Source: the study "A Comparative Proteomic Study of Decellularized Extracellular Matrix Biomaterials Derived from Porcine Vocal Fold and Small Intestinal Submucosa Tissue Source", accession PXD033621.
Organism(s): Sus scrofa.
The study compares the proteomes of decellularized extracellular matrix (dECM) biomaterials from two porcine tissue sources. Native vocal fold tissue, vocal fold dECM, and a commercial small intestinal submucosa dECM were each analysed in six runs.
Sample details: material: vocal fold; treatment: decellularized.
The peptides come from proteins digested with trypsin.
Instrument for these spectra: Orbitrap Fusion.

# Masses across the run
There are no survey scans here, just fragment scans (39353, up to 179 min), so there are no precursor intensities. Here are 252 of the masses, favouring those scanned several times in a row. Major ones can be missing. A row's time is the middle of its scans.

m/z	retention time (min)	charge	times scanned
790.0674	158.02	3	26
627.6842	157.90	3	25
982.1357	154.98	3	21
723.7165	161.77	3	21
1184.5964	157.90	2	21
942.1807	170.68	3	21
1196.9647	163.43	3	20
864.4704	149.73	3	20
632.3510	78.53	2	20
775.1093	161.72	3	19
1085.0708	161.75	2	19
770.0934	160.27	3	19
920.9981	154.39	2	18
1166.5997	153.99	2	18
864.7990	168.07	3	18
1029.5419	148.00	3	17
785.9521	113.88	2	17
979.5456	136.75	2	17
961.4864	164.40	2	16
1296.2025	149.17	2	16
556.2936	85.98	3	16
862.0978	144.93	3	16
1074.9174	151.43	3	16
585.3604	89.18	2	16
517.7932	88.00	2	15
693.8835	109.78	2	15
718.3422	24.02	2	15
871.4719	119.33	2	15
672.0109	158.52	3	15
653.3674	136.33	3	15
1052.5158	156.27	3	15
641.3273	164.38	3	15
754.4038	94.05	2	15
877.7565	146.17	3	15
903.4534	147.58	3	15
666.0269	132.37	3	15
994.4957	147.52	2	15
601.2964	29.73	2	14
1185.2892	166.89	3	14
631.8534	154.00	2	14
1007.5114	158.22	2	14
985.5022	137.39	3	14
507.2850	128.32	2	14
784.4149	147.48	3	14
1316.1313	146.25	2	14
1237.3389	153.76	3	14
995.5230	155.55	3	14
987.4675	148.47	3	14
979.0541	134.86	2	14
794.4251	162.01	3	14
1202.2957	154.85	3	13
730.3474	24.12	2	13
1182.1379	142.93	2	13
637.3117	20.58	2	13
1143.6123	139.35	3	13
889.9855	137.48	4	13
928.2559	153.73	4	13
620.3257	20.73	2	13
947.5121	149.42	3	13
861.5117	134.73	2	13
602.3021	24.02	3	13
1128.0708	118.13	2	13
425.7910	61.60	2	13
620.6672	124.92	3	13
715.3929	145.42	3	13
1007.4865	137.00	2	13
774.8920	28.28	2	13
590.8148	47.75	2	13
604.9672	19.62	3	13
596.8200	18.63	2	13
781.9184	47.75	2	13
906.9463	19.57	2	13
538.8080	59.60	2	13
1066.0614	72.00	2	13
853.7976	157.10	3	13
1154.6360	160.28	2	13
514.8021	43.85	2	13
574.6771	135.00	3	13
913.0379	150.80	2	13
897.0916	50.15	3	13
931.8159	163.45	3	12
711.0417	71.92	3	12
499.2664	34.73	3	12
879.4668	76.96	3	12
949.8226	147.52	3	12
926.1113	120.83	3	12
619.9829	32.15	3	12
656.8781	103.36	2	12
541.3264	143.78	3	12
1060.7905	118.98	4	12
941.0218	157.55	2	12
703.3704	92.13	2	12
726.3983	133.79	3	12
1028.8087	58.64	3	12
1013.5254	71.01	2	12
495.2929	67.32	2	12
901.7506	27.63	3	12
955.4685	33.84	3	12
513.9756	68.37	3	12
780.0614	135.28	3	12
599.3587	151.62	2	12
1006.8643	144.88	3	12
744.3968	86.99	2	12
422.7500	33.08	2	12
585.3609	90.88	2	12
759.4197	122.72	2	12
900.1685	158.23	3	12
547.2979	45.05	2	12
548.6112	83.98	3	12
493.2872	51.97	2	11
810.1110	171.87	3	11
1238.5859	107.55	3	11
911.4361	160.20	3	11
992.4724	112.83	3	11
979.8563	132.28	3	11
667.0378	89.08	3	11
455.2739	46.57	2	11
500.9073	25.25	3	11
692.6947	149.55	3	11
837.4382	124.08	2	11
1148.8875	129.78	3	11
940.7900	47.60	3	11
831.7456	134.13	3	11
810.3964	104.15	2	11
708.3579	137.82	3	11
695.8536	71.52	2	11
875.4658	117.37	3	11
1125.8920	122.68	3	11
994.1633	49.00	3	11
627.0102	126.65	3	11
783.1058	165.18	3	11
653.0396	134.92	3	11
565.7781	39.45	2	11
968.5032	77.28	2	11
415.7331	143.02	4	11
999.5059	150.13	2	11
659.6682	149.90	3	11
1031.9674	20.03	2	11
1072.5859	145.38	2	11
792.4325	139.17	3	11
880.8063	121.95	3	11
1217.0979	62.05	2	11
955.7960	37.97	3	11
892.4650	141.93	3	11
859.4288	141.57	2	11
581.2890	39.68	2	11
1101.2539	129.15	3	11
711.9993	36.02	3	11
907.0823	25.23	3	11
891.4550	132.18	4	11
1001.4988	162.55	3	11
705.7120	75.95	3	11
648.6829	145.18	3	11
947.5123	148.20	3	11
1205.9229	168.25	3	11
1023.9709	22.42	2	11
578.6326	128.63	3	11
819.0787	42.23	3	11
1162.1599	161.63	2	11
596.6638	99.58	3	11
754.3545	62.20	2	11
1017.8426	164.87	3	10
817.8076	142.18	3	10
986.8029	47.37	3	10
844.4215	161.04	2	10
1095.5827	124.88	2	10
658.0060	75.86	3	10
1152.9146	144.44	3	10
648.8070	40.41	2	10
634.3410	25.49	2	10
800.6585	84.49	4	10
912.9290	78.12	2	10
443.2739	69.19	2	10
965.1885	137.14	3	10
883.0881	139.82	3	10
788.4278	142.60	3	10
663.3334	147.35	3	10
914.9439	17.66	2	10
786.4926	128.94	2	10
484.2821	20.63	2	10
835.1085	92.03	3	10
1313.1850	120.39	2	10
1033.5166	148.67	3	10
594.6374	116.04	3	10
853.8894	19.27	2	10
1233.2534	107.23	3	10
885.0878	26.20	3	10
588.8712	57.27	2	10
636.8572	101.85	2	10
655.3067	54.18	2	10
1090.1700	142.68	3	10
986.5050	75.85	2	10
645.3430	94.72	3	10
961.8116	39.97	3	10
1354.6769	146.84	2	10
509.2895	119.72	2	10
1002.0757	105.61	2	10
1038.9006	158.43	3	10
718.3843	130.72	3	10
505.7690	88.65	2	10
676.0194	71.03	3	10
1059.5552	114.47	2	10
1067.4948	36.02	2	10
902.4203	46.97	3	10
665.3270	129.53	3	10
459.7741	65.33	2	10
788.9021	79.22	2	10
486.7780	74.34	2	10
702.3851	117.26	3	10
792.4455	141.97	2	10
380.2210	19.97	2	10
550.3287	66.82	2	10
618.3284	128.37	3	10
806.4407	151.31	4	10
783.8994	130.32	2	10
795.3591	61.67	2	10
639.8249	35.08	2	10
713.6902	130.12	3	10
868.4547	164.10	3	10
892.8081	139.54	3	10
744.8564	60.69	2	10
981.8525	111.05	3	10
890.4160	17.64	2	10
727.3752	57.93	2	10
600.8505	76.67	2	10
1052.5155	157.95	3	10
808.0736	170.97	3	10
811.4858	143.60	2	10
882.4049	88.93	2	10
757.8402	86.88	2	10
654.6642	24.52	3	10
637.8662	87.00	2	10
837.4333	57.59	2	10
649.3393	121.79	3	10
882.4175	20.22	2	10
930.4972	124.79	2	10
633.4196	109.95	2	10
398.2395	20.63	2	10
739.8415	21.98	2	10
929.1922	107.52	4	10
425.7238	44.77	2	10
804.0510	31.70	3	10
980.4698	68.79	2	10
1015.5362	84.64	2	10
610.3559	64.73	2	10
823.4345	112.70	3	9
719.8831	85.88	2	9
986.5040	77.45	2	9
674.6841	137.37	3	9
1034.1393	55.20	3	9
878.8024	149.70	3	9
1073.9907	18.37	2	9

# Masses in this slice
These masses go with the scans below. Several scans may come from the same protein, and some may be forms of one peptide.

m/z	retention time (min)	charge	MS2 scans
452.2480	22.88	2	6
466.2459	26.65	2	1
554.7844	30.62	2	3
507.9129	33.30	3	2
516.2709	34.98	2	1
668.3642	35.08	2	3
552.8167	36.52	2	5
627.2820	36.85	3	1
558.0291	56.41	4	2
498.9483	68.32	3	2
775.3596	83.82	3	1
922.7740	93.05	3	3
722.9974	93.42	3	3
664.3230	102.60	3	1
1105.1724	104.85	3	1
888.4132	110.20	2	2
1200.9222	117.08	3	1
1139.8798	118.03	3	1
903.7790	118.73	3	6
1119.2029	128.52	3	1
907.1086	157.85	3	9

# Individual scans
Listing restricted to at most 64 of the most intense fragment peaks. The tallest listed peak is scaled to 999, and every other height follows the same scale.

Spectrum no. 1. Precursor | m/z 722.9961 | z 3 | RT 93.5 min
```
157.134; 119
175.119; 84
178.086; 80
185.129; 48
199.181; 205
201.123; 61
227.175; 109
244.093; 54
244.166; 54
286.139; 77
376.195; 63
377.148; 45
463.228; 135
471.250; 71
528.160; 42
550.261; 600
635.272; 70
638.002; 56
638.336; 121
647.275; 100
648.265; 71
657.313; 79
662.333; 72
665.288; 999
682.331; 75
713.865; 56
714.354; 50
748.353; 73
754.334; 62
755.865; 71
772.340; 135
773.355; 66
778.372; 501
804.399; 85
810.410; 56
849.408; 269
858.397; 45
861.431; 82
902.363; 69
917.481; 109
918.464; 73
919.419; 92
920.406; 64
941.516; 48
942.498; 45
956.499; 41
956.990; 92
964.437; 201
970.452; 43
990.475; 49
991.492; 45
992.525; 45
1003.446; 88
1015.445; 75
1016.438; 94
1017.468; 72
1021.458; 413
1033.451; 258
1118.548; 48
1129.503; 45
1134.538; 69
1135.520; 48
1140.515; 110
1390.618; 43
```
Hits: {"LLEDGEDFNLGDALDSSNSR": "99%"}
Source protein: Keratin 18 (KRT18, A0A4X1WBK2) (or a close relative)
Fragment ions:
y1: 175.12
y3: 376.20
y4: 463.23
y5: 550.26
y6: 665.29
y7: 778.37
y8: 849.41
y9: 964.44
y10: 1021.46
y11: 1134.54
b2: 227.18
b4: 471.25
b6: 657.31
b7: 772.34
b9: 1033.45
y6-H2O: 647.28
y6-NH3: 648.27
y10-H2O: 1003.45
b7-H2O: 754.33
b9-H2O: 1015.45
b10-NH3: 1129.50
a2: 199.18
internal-AL-CO: 157.13
internal-AL: 185.13
internal-GDA: 244.09
internal-LGD: 286.14
internal-DFN: 377.15

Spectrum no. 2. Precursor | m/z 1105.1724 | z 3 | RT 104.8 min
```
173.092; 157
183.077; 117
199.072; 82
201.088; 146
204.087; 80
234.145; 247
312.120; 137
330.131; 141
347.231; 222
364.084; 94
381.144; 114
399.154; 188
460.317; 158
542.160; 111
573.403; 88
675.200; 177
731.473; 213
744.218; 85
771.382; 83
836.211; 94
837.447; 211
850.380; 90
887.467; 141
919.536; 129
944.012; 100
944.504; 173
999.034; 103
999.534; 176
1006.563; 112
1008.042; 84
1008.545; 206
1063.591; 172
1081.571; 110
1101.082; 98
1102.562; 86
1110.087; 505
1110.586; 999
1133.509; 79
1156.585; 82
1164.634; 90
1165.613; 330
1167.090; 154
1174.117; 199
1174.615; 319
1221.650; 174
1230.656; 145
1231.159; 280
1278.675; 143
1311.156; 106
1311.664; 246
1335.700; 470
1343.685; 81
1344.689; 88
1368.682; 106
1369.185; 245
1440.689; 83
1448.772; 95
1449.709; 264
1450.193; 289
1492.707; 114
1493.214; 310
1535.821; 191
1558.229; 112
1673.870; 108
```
Hits: {"EAESC[Carboxymethyl]DC[Carboxymethyl]LQGFQLTHSLGGGTGSGMGTLLISK": "99%"}
Source protein: Tubulin beta chain (TUBB, Q767L7)
Fragment ions:
y2: 234.15
y3: 347.23
y4: 460.32
y5: 573.40
y7: 731.47
y9: 919.54
y10: 1006.56
y11: 1063.59
y12: 1164.63
y13: 1221.65
y14: 1278.68
y15: 1335.70
y16: 1448.77
y17: 1535.82
y19++: 887.47
y20++: 944.01
y21++: 1008.04
y22++: 1081.57
y23++: 1110.09
y24++: 1174.12
y25++: 1230.66
y26++: 1311.16
y27++: 1368.68
y29++: 1492.71
b2: 201.09
b3: 330.13
y21-H2O++: 999.03
y21-NH3++: 999.53
y23-H2O++: 1101.08
y24-NH3++: 1165.61
y28-NH3++: 1440.69
b2-H2O: 183.08
b3-H2O: 312.12
b4-H2O: 399.15
b6-H2O: 675.20
b7-H2O: 836.21
a2: 173.09
internal-SC[Carboxymethyl]D: 364.08
y23++ isotope: 1110.59
y24++ isotope: 1174.62
y25++ isotope: 1231.16
y26++ isotope: 1311.66
y27++ isotope: 1369.19
y29++ isotope: 1493.21

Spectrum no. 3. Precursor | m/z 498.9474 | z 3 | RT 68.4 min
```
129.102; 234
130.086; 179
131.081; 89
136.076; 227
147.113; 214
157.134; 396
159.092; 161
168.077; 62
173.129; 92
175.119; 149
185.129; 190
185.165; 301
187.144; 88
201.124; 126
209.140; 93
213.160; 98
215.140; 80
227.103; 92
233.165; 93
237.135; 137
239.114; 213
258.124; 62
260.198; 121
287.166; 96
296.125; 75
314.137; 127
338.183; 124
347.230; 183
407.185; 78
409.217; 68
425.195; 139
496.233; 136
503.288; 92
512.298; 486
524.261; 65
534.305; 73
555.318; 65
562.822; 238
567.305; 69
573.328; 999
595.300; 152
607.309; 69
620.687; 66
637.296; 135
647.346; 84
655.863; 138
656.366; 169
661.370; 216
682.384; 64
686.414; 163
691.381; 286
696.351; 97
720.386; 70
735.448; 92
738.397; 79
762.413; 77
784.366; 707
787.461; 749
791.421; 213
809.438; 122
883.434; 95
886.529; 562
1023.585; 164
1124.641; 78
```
Hits: {"IAWTHVTIPESLK": "99%"}
Source protein: Toll-interacting protein (Tollip, G9M4N3)
Fragment ions:
y1: 147.11
y2: 260.20
y3: 347.23
y5: 573.33
y5++: 287.17
y6: 686.41
y7: 787.46
y8: 886.53
y9: 1023.59
y9++: 512.30
y10: 1124.64
y10++: 562.82
y11++: 655.86
y12++: 691.38
b2: 185.13
b7: 809.44
y1-H2O: 129.10
y1-NH3: 130.09
y5-H2O: 555.32
y9-H2O++: 503.29
y11-NH3++: 647.35
y12-H2O++: 682.38
b7-H2O: 791.42
a2: 157.13
internal-VT-CO: 173.13
internal-TI-CO: 187.14
internal-VT: 201.12
internal-HV-CO: 209.14
internal-TI: 215.14
internal-PE: 227.10
internal-HV: 237.14
internal-TH: 239.11
internal-AW: 258.12
internal-PES-H2O: 296.13
internal-PES: 314.14
internal-THV: 338.18
internal-WTH-H2O: 407.19
internal-WTH: 425.20
internal-AWTH: 496.23
internal-WTHV: 524.26
immonium W: 159.09
y11++ isotope: 656.37

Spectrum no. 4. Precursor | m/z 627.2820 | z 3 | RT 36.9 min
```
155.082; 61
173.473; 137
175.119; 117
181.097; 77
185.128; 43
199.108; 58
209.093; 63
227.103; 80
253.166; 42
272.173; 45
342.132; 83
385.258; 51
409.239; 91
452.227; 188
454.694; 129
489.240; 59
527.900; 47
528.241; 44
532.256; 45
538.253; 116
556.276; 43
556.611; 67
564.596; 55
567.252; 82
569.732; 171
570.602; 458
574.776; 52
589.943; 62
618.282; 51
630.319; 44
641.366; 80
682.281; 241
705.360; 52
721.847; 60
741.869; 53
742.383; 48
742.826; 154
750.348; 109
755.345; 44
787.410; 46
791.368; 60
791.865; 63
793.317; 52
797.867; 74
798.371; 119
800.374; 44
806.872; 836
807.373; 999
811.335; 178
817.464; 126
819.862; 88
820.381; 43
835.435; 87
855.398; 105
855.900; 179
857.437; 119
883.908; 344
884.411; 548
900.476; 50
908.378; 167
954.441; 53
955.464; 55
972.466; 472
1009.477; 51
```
Hits: {"IRLEETDDPEDDYGGR": "99%"}
Source protein: Calpain-1 catalytic subunit (CAPN1, P35750)
Fragment ions:
y1: 175.12
y4: 452.23
y5: 567.25
y6: 682.28
y7: 811.34
y8: 908.38
y8++: 454.69
b5: 641.37
b7: 857.44
b8: 972.47
y7-H2O: 793.32
b2-NH3: 253.17
b8-H2O: 954.44
internal-DPE: 342.13

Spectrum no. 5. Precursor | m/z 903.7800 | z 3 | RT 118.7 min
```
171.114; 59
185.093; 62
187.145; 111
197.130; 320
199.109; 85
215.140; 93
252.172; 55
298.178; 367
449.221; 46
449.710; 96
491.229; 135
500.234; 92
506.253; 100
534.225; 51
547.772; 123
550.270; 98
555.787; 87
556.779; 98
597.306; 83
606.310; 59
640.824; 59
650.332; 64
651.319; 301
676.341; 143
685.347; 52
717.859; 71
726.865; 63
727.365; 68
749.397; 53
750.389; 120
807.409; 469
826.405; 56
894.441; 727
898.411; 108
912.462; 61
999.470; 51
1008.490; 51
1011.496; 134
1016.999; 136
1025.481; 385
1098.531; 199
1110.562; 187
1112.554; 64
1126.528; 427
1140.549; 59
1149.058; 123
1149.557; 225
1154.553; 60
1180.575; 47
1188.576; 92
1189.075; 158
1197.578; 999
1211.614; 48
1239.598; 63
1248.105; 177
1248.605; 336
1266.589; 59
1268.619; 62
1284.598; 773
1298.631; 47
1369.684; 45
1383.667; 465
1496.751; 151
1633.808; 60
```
Hits: {"LTTPTYGDLNHLVSATMSGVTTC[Carboxymethyl]LR": "99%"}
Source protein: Tubulin beta chain (TUBB, Q767L7) (or a close relative)
Fragment ions:
y3: 449.22
y4: 550.27
y5: 651.32
y6: 750.39
y7: 807.41
y8: 894.44
y9: 1025.48
y10: 1126.53
y11: 1197.58
y12: 1284.60
y13: 1383.67
y14: 1496.75
y15: 1633.81
y19++: 1017.00
y20++: 1098.53
y21++: 1149.06
y23++: 1248.11
y24++: 1298.63
b2: 215.14
y12-H2O: 1266.59
y19-NH3++: 1008.49
y21-NH3++: 1140.55
y22-H2O++: 1188.58
y22-NH3++: 1189.08
y23-NH3++: 1239.60
b2-H2O: 197.13
b3-H2O: 298.18
a2: 187.15
internal-TP-CO: 171.11
internal-TP: 199.11
internal-PTYGD: 534.23
y21++ isotope: 1149.56
y23++ isotope: 1248.61

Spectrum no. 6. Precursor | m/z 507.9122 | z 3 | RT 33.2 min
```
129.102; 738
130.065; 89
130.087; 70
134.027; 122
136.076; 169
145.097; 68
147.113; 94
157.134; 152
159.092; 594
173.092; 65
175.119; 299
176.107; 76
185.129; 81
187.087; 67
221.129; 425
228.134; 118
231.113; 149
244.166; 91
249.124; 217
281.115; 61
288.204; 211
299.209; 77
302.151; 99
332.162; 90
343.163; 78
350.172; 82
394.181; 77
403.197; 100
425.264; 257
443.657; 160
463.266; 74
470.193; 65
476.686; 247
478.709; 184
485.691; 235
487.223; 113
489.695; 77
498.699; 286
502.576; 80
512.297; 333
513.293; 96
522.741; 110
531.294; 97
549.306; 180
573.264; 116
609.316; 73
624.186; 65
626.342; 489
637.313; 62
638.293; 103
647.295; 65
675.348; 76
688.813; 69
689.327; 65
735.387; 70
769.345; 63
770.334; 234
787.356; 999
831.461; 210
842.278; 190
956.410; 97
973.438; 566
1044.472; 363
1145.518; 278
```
Hits: {"KTFTAWC[Carboxymethyl]NSHLR": "99%"}
Source protein: F-actin cross-linking protein (ACTN2, F1RHL9)
Fragment ions:
y1: 175.12
y2: 288.20
y3: 425.26
y4: 512.30
y5: 626.34
y6: 787.36
y6++: 394.18
y7: 973.44
y7++: 487.22
y8: 1044.47
y8++: 522.74
y9: 1145.52
y9++: 573.26
b5: 549.31
b6: 735.39
y5-NH3: 609.32
y6-H2O: 769.35
y6-NH3: 770.33
y7-NH3: 956.41
y7-NH3++: 478.71
y11-NH3++: 688.81
b5-H2O: 531.29
internal-TA-CO: 145.10
internal-TA: 173.09
internal-TF-CO: 221.13
internal-TF-H2O: 231.11
internal-TF: 249.12
internal-TFT-H2O: 332.16
internal-TFT: 350.17
immonium W: 159.09

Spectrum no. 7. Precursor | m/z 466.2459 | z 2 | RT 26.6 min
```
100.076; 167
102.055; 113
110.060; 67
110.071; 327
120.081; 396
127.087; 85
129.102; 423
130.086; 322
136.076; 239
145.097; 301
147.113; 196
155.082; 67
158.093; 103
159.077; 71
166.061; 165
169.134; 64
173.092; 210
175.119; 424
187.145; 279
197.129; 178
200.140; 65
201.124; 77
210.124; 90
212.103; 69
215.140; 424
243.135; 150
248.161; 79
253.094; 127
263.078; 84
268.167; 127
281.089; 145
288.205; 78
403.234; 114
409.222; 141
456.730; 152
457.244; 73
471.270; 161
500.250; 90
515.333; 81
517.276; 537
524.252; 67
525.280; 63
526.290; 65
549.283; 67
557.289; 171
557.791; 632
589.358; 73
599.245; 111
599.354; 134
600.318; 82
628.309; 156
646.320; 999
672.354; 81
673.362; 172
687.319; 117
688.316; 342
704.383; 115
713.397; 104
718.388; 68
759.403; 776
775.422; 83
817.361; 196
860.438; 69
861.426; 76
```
Hits: {"ATLENS[Formyl]LR": "90%"}
Source protein: Keratin 18 (KRT18, A0A4X1WBK2) (or a close relative)
Fragment ions:
y1: 175.12
y2: 288.21
y3: 403.23
y4: 517.28
y5: 646.32
y6: 759.40
b2: 173.09
y1-NH3: 158.09
y4-NH3: 500.25
y5-H2O: 628.31
b2-H2O: 155.08
b3-H2O: 268.17
a2: 145.10
parent-H2O++: 457.24
immonium E: 102.06

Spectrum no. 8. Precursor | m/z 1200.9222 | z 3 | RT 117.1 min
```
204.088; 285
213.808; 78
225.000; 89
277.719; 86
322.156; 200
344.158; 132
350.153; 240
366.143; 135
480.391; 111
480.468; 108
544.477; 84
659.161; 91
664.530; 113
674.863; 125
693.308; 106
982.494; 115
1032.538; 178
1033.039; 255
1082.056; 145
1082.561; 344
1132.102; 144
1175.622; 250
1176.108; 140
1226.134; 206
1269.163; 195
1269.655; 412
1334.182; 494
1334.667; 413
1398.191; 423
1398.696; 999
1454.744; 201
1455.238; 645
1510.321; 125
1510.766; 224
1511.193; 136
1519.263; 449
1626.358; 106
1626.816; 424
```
Hits: {"YWSQQIEESTSVVTSQSAEIGAAEMTLTELRR": "60%"}
Source protein: Keratin 18 (KRT18, A0A4X1WBK2) (or a close relative), if the peptide is right
Fragment ions:
y19++: 1032.54
y20++: 1082.06
y24++: 1269.16
y26++: 1398.19
y27++: 1454.74
b2: 350.15
b5: 693.31
a2: 322.16
y19++ isotope: 1033.04
y20++ isotope: 1082.56
y24++ isotope: 1269.66
y26++ isotope: 1398.70
y27++ isotope: 1455.24

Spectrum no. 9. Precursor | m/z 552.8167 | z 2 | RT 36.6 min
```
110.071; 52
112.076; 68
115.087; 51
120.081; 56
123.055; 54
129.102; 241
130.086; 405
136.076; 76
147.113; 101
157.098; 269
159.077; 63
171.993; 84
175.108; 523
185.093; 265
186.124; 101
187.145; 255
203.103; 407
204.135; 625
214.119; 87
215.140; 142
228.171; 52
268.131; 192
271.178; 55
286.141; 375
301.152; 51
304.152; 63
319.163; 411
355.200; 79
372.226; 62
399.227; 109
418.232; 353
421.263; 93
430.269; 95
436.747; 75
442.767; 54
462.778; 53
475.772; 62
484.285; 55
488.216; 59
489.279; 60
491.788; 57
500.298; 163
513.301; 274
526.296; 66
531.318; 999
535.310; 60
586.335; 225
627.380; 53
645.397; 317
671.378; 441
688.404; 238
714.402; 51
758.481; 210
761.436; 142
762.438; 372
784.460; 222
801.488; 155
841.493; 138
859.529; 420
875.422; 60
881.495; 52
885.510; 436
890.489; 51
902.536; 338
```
Hits: {"TTTLR[Deamidated]LVDGK": "90%"}
Source protein: Keratin 18 (KRT18, A0A4X1WBK2) (or a close relative)
Fragment ions:
y1: 147.11
y2: 204.14
y3: 319.16
y4: 418.23
y5: 531.32
y6: 688.40
y7: 801.49
y8: 902.54
b2: 203.10
b3: 304.15
y1-H2O: 129.10
y1-NH3: 130.09
y2-H2O: 186.12
y3-H2O: 301.15
y5-H2O: 513.30
y6-NH3: 671.38
y7-NH3: 784.46
y8-NH3: 885.51
y8-H2O++: 442.77
b2-H2O: 185.09
b3-H2O: 286.14
b4-H2O: 399.23
a2: 175.11
internal-TL-CO: 187.15
internal-TL: 215.14
internal-LR[Deamidated]: 271.18
internal-TLR[Deamidated]: 372.23

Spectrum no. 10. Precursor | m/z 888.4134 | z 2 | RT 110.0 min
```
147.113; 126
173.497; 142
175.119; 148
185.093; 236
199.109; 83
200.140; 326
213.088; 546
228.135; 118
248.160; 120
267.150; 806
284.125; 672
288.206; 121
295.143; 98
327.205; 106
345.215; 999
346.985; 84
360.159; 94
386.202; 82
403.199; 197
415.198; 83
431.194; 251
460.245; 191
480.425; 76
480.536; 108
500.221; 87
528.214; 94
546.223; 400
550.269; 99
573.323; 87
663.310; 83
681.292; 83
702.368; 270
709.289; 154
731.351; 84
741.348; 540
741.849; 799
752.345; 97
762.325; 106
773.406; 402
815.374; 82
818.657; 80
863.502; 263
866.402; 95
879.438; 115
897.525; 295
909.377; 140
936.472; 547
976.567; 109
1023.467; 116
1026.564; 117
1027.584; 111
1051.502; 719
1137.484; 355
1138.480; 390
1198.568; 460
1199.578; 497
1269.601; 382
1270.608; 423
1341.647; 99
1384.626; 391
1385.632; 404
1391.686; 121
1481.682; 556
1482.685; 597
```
Hits: {"FFPDAFDYAELDPTK": "99%"}
Source protein: Calponin-homology (CH) domain-containing protein (A0A8D0MQ24)
Fragment ions:
y1: 147.11
y2: 248.16
y3: 345.22
y4: 460.25
y5: 573.32
y6: 702.37
y7: 773.41
y8: 936.47
y9: 1051.50
y10: 1198.57
y11: 1269.60
y12: 1384.63
y13: 1481.68
y13++: 741.35
b2: 295.14
y3-H2O: 327.21
a2: 267.15
internal-PD-CO: 185.09
internal-PT: 199.11
internal-PD: 213.09
internal-PDA: 284.13
internal-FPD: 360.16
internal-FPDA: 431.19
internal-PDAFD: 546.22
internal-PDAFDY: 709.29
y13++ isotope: 741.85
y10 isotope: 1199.58
y11 isotope: 1270.61
y12 isotope: 1385.63
y13 isotope: 1482.69

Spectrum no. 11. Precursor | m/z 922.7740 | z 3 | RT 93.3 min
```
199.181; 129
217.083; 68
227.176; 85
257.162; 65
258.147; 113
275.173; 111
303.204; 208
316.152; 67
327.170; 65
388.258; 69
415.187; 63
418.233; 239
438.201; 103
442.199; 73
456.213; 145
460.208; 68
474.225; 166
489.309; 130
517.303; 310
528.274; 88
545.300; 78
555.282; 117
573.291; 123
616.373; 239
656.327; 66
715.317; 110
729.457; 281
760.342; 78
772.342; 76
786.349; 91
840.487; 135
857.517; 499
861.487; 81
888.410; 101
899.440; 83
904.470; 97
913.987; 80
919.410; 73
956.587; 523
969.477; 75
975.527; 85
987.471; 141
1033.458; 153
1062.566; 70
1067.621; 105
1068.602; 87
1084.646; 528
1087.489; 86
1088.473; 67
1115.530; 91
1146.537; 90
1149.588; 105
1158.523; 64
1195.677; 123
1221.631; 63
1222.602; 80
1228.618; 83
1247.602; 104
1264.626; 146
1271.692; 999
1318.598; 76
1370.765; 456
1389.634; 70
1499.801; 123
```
Against scan 1, the neutral mass is about 599.33 Da heavier. Recurring here: scan 1's b2, b7 and b9. Moved by the same mass: scan 1's y3 to 975.53 (y8 here), y4 to 1062.57 (y9 here), y5 to 1149.59 (y10 here), y6 to 1264.63 (y11 here).
Hits: {"LLEDGEDFNLGDALDSSNSR[Deamidated]QTIQK": "99%"}
Source protein: Keratin 18 (KRT18, A0A4X1WBK2) (or a close relative)
Fragment ions:
y2: 275.17
y3: 388.26
y4: 489.31
y7: 861.49
y8: 975.53
y9: 1062.57
y10: 1149.59
y11: 1264.63
b2: 227.18
b5: 528.27
b7: 772.34
b8: 919.41
b9: 1033.46
b10: 1146.54
b12: 1318.60
b13: 1389.63
y2-H2O: 257.16
y2-NH3: 258.15
y11-NH3: 1247.60
a2: 199.18

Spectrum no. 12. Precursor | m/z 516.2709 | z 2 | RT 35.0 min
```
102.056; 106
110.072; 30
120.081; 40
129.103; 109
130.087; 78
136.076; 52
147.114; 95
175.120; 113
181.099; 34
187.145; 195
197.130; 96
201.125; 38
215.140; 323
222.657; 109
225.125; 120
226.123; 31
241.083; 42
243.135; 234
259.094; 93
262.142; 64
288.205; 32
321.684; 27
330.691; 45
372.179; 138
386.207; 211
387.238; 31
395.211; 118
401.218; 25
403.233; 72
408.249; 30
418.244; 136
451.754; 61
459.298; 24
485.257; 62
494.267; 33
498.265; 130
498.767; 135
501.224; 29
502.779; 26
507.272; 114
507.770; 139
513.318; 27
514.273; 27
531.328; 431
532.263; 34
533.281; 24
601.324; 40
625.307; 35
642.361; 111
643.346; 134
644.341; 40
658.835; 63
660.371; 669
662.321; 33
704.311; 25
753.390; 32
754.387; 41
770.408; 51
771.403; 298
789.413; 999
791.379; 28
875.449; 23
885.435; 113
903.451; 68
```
Hits: {"ELEEKLDR": "98%"}
Source protein: Janus kinase and microtubule interacting protein 3 (JAKMIP3, A0A287BAD0)
Fragment ions:
y1: 175.12
y3: 403.23
y4: 531.33
y5: 660.37
y5++: 330.69
y6: 789.41
y6++: 395.21
y7++: 451.75
b2: 243.14
b3: 372.18
b4: 501.22
y3-NH3: 386.21
y4-H2O: 513.32
y5-H2O: 642.36
y5-NH3: 643.35
y5-H2O++: 321.68
y6-H2O: 771.40
b2-H2O: 225.13
a1: 102.06
a2: 215.14
parent-H2O++: 507.27
internal-EE-H2O: 241.08
internal-EE: 259.09
parent-H2O++ isotope: 507.77

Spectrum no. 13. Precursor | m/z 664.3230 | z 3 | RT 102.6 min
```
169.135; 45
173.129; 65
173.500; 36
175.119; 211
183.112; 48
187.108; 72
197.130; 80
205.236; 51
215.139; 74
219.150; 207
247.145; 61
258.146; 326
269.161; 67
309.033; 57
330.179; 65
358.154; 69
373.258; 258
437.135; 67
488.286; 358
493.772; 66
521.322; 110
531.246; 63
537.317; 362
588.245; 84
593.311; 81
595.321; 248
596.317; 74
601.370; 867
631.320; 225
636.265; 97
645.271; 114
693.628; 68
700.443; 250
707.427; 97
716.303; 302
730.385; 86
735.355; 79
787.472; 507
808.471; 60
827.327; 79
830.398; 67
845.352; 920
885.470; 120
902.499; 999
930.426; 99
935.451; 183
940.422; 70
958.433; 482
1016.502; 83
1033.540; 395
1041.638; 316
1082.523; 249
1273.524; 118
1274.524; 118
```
Hits: {"GHYTEGAELMDSVLDVVR": "99%"}
Source protein: a variant or close relative of Tubulin beta chain (TUBB, Q767L7)
Fragment ions:
y1: 175.12
y3: 373.26
y4: 488.29
y5: 601.37
y6: 700.44
y7: 787.47
y8: 902.50
y9: 1033.54
b3: 358.15
b5: 588.25
b6: 645.27
b7: 716.30
b8: 845.35
b9: 958.43
y8-NH3: 885.47
b9-H2O: 940.42
b12-H2O: 1273.52
internal-SV: 187.11
b12-H2O isotope: 1274.52

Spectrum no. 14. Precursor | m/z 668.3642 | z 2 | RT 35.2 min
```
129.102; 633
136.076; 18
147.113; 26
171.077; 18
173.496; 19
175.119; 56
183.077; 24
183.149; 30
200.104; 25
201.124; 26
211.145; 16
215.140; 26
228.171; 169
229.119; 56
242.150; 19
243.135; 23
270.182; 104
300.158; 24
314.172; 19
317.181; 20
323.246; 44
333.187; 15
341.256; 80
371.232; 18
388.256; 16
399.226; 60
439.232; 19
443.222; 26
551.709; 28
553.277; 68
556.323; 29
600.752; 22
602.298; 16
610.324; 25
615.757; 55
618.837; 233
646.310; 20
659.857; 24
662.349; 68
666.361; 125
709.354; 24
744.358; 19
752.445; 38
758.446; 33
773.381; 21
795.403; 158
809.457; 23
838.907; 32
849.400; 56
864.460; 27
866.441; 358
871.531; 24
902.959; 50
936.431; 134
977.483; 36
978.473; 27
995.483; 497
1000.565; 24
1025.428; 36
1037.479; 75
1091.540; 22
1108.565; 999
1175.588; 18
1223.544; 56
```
Hits: {"VKLEAEINTYR": "99%"}
Source protein: Keratin 18 (KRT18, A0A4X1WBK2) (or a close relative)
Fragment ions:
y1: 175.12
y3: 439.23
y4: 553.28
y5: 666.36
y6: 795.40
y7: 866.44
y8: 995.48
y9: 1108.57
y10++: 618.84
b2: 228.17
b3: 341.26
y8-H2O: 977.48
y9-NH3: 1091.54
y10-NH3++: 610.32
b2-NH3: 211.15
b3-H2O: 323.25
parent-NH3++: 659.86
internal-LE-CO: 215.14
internal-LE: 243.14
internal-LEA: 314.17
internal-KLE: 371.23
immonium Y: 136.08

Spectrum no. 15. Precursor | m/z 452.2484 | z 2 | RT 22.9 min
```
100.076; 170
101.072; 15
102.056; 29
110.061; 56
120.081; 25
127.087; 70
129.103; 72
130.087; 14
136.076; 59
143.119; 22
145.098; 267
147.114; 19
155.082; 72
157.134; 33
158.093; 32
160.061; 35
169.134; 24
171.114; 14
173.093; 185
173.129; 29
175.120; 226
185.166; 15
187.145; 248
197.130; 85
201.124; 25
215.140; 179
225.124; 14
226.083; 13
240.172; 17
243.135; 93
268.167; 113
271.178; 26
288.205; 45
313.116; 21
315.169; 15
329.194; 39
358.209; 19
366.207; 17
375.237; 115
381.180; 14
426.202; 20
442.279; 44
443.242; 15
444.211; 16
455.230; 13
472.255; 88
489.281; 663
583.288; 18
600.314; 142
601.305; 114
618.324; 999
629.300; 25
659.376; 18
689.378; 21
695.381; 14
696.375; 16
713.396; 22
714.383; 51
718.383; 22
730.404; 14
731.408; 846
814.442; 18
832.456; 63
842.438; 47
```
Relative to scan 7, this peptide measures about 28.00 Da lighter. The peaks in common include scan 7's b2, y1 and y2. Shifted by that mass: that scan's y3 to 375.24, y4 to 489.28, y5 to 618.32, y6 to 731.41.
Hits: {"ATLENSLR": "99%"}
Source protein: Keratin 18 (KRT18, A0A4X1WBK2) (or a close relative)
Fragment ions:
y1: 175.12
y2: 288.21
y3: 375.24
y4: 489.28
y5: 618.32
y6: 731.41
y6++: 366.21
y7: 832.46
b2: 173.09
y1-NH3: 158.09
y2-NH3: 271.18
y3-NH3: 358.21
y4-NH3: 472.26
y5-H2O: 600.31
y6-H2O: 713.40
y6-NH3: 714.38
y7-H2O: 814.44
b2-H2O: 155.08
b3-H2O: 268.17
a2: 145.10
parent-H2O++: 443.24
internal-SL-CO: 173.13
internal-TL-CO: 187.15
internal-TL-H2O: 197.13
internal-SL: 201.12
internal-TL: 215.14
internal-LE-H2O: 225.12
internal-LE: 243.14
internal-NSL: 315.17
internal-LENS: 444.21
immonium E: 102.06

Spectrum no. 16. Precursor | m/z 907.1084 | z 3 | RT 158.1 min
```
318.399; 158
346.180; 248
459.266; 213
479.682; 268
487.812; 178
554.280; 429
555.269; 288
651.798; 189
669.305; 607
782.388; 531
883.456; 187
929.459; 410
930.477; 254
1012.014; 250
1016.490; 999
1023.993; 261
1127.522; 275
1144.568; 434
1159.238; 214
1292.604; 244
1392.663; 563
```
Hits: {"IMTLVDPN[Deamidated]GQGTVTFQSFIDFMTR": "35%"}
Source protein: F-actin cross-linking protein (ACTN2, F1RHL9), if the peptide is right
Fragment ions:
y4: 554.28
y5: 669.31
y6: 782.39
y7: 929.46
y8: 1016.49
y11: 1392.66
y18++: 1023.99
b3: 346.18
b4: 459.27

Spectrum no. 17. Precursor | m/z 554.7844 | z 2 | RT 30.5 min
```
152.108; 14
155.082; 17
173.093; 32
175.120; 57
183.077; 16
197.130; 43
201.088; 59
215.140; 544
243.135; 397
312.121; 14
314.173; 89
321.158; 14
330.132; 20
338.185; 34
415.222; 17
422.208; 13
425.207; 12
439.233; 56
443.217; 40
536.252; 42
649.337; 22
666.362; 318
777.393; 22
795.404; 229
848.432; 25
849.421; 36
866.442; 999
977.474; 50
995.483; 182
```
Relative to scan 14, the neutral mass is about 227.16 Da lighter. Recurring here: that scan's y1, y3, y5, y6, y7 and y8.
Hits: {"LEAEINTYR": "99%"}
Source protein: Keratin 18 (KRT18, A0A4X1WBK2) (or a close relative)
Fragment ions:
y1: 175.12
y2: 338.19
y3: 439.23
y5: 666.36
y6: 795.40
y7: 866.44
y8: 995.48
b2: 243.14
b3: 314.17
b4: 443.22
y2-NH3: 321.16
y3-NH3: 422.21
y4-NH3: 536.25
y5-NH3: 649.34
y6-H2O: 777.39
y7-H2O: 848.43
y7-NH3: 849.42
y8-H2O: 977.47
b4-H2O: 425.21
a2: 215.14
a4: 415.22
internal-EA-CO: 173.09
internal-EA-H2O: 183.08
internal-EA: 201.09
internal-EAE-H2O: 312.12
internal-EAE: 330.13

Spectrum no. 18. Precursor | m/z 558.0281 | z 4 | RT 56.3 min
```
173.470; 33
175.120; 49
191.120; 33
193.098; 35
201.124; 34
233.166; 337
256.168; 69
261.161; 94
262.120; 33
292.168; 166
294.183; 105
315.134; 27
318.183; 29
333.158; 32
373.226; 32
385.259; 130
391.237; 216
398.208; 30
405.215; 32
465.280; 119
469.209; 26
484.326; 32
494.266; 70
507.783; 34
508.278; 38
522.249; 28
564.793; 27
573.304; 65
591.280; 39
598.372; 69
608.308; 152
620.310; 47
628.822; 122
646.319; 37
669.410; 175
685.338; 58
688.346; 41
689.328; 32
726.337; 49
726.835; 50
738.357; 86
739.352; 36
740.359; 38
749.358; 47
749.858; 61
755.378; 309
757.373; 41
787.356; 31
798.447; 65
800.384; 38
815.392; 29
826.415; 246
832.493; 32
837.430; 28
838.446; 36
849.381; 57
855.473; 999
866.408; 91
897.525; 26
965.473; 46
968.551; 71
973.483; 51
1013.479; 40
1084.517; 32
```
Hits: {"YKVPDGKPENQFAFNAEFK": "99%"}
Source protein: inorganic diphosphatase (PPA1, A0A8D1HDG6)
Fragment ions:
y2: 294.18
y4: 494.27
y5: 608.31
y6: 755.38
y7: 826.42
y8: 973.48
b2: 292.17
b3: 391.24
b10++: 564.79
b11++: 628.82
y3-H2O: 405.22
y5-NH3: 591.28
y6-NH3: 738.36
y9-NH3: 1084.52
b3-H2O: 373.23
b11-NH3++: 620.31
internal-NAE: 315.13
internal-AFN: 333.16
internal-PDGK: 398.21
internal-PENQ: 469.21

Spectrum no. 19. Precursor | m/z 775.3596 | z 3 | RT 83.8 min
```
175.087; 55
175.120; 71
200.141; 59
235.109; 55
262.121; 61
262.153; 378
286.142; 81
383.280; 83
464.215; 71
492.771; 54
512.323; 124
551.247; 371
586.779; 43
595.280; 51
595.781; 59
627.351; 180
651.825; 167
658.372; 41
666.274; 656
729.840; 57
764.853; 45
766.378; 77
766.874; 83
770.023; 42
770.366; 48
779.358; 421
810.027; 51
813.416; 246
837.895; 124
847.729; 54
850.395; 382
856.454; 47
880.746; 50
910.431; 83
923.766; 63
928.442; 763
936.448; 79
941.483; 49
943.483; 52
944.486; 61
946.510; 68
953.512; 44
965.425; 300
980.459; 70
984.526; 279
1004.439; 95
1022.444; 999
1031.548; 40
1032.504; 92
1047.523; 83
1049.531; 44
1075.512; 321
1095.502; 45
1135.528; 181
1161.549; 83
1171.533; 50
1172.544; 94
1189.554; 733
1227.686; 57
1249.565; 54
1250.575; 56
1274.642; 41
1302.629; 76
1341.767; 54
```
Hits: {"RLLEDGEDFNLGDALDSSN[Deamidated]SR": "99%"}
Source protein: Keratin 18 (KRT18, A0A4X1WBK2) (or a close relative)
Fragment ions:
y1: 175.12
y2: 262.15
y4: 464.22
y5: 551.25
y6: 666.27
y7: 779.36
y8: 850.40
y9: 965.43
y10: 1022.44
y11: 1135.53
y12: 1249.57
b3: 383.28
b4: 512.32
b5: 627.35
b7: 813.42
b8: 928.44
b9: 1075.51
b10: 1189.55
b10++: 595.28
b11: 1302.63
b11++: 651.83
y10-H2O: 1004.44
b8-H2O: 910.43
b10-H2O: 1171.53
b14-NH3++: 764.85
a9: 1047.52
a11: 1274.64
internal-FN: 262.12
internal-LGD: 286.14
b10++ isotope: 595.78
y12 isotope: 1250.58

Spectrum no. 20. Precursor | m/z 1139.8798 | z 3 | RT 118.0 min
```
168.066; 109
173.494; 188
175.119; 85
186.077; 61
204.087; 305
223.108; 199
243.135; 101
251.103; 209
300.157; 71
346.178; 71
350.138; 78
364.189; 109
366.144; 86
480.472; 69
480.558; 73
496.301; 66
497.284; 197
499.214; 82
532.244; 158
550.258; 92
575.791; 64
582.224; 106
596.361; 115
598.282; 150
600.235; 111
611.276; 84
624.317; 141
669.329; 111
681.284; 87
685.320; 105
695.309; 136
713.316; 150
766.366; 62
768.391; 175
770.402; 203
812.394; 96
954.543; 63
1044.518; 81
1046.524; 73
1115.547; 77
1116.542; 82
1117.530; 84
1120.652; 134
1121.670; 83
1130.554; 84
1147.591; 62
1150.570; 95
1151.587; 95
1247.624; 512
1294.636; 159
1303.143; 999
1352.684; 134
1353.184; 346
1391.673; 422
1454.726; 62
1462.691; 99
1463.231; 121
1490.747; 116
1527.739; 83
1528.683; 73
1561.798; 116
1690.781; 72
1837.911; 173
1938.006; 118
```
Hits: {"SYIEGYVPSQADVAVFEAVSGPPPADLC[Carboxymethyl]HALR via the M+1 peak": "70%", "SYIEGYVPSQ[Deamidated]ADVAVFEAVSGPPPADLC[Carboxymethyl]HALR": "15%"}
The 1 Da shift has two readings: isotope or deamidation.
Source protein: Elongation factor 1-beta (EEF1B, P29412)
Fragment ions for the first candidate:
y1: 175.12
y4: 496.30
y6: 770.40
y10: 1150.57
y10++: 575.79
y11: 1247.62
y11++: 624.32
y13: 1391.67
y14: 1490.75
y15: 1561.80
y17: 1837.91
y25++: 1303.14
y26++: 1352.68
b2: 251.10
b3: 364.19
b5: 550.26
b6: 713.32
b7: 812.39
y25-NH3++: 1294.64
b3-H2O: 346.18
b5-H2O: 532.24
b6-H2O: 695.31
a2: 223.11
a6: 685.32
internal-IE: 243.14
internal-IEG: 300.16
internal-EGY: 350.14
internal-PSQAD: 499.21
internal-PSQADV: 598.28
y26++ isotope: 1353.18

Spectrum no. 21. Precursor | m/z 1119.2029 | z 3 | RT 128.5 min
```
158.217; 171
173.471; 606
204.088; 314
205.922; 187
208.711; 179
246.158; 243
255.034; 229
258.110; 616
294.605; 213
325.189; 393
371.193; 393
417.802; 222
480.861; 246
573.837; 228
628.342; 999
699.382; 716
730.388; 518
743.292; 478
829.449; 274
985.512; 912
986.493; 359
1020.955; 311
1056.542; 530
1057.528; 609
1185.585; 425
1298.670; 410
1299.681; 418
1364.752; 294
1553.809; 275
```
Hits: {"EAGGDEIDWGDDATALQITVLEAGTQAPEGVAR": "90%"}
Source protein: CDK5 regulatory subunit associated protein 3 (CDK5RAP3, A0A8W4FHR0)
Fragment ions:
y2: 246.16
y6: 628.34
y7: 699.38
y10: 985.51
y11: 1056.54
y12: 1185.59
y13: 1298.67
b3: 258.11
internal-LEAG: 371.19
y13 isotope: 1299.68

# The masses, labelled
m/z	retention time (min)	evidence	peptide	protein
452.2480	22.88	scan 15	ATLENSLR	KRT18 (or a close relative)
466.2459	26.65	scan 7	ATLENS[Formyl]LR	KRT18 (or a close relative)
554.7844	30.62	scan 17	LEAEINTYR	KRT18 (or a close relative)
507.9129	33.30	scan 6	KTFTAWC[Carboxymethyl]NSHLR	ACTN2
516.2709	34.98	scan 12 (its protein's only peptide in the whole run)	ELEEKLDR	JAKMIP3 (rests on one peptide)
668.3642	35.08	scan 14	VKLEAEINTYR	KRT18 (or a close relative)
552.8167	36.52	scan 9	TTTLR[Deamidated]LVDGK	KRT18 (or a close relative)
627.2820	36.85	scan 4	IRLEETDDPEDDYGGR	CAPN1
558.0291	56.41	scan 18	YKVPDGKPENQFAFNAEFK	PPA1
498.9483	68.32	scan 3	IAWTHVTIPESLK	Tollip
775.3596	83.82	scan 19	RLLEDGEDFNLGDALDSSN[Deamidated]SR	KRT18 (or a close relative)
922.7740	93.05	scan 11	LLEDGEDFNLGDALDSSNSR[Deamidated]QTIQK	KRT18 (or a close relative)
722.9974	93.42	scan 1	LLEDGEDFNLGDALDSSNSR	KRT18 (or a close relative)
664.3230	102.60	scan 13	GHYTEGAELMDSVLDVVR	a variant or close relative of TUBB
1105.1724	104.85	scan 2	EAESC[Carboxymethyl]DC[Carboxymethyl]LQGFQLTHSLGGGTGSGMGTLLISK	TUBB
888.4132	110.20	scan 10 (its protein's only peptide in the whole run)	FFPDAFDYAELDPTK	Calponin-homology (CH) domain-containing protein (A0A8D0MQ24) (rests on one peptide)
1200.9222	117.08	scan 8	YWSQQIEESTSVVTSQSAEIGAAEMTLTELRR (uncertain)	KRT18 (or a close relative), if the peptide is right
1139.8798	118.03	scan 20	SYIEGYVPSQADVAVFEAVSGPPPADLC[Carboxymethyl]HALR via the M+1 peak (uncertain)	EEF1B
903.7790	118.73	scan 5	LTTPTYGDLNHLVSATMSGVTTC[Carboxymethyl]LR	TUBB (or a close relative)
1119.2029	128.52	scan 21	EAGGDEIDWGDDATALQITVLEAGTQAPEGVAR	CDK5RAP3
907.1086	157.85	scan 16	IMTLVDPN[Deamidated]GQGTVTFQSFIDFMTR (only a guess)	ACTN2, if the peptide is right

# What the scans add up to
- Scans 1, 7, 9, 11, 14, 15, 17 and 19: 7 peptides of Keratin 18 (KRT18, A0A4X1WBK2). These scans cover residues 311-318 and 364-410 of its 423 residues. Scan 8 may belong here too.
- Scans 2, 5 and 13: 3 peptides of Tubulin beta chain (TUBB, Q767L7) or of its close relatives.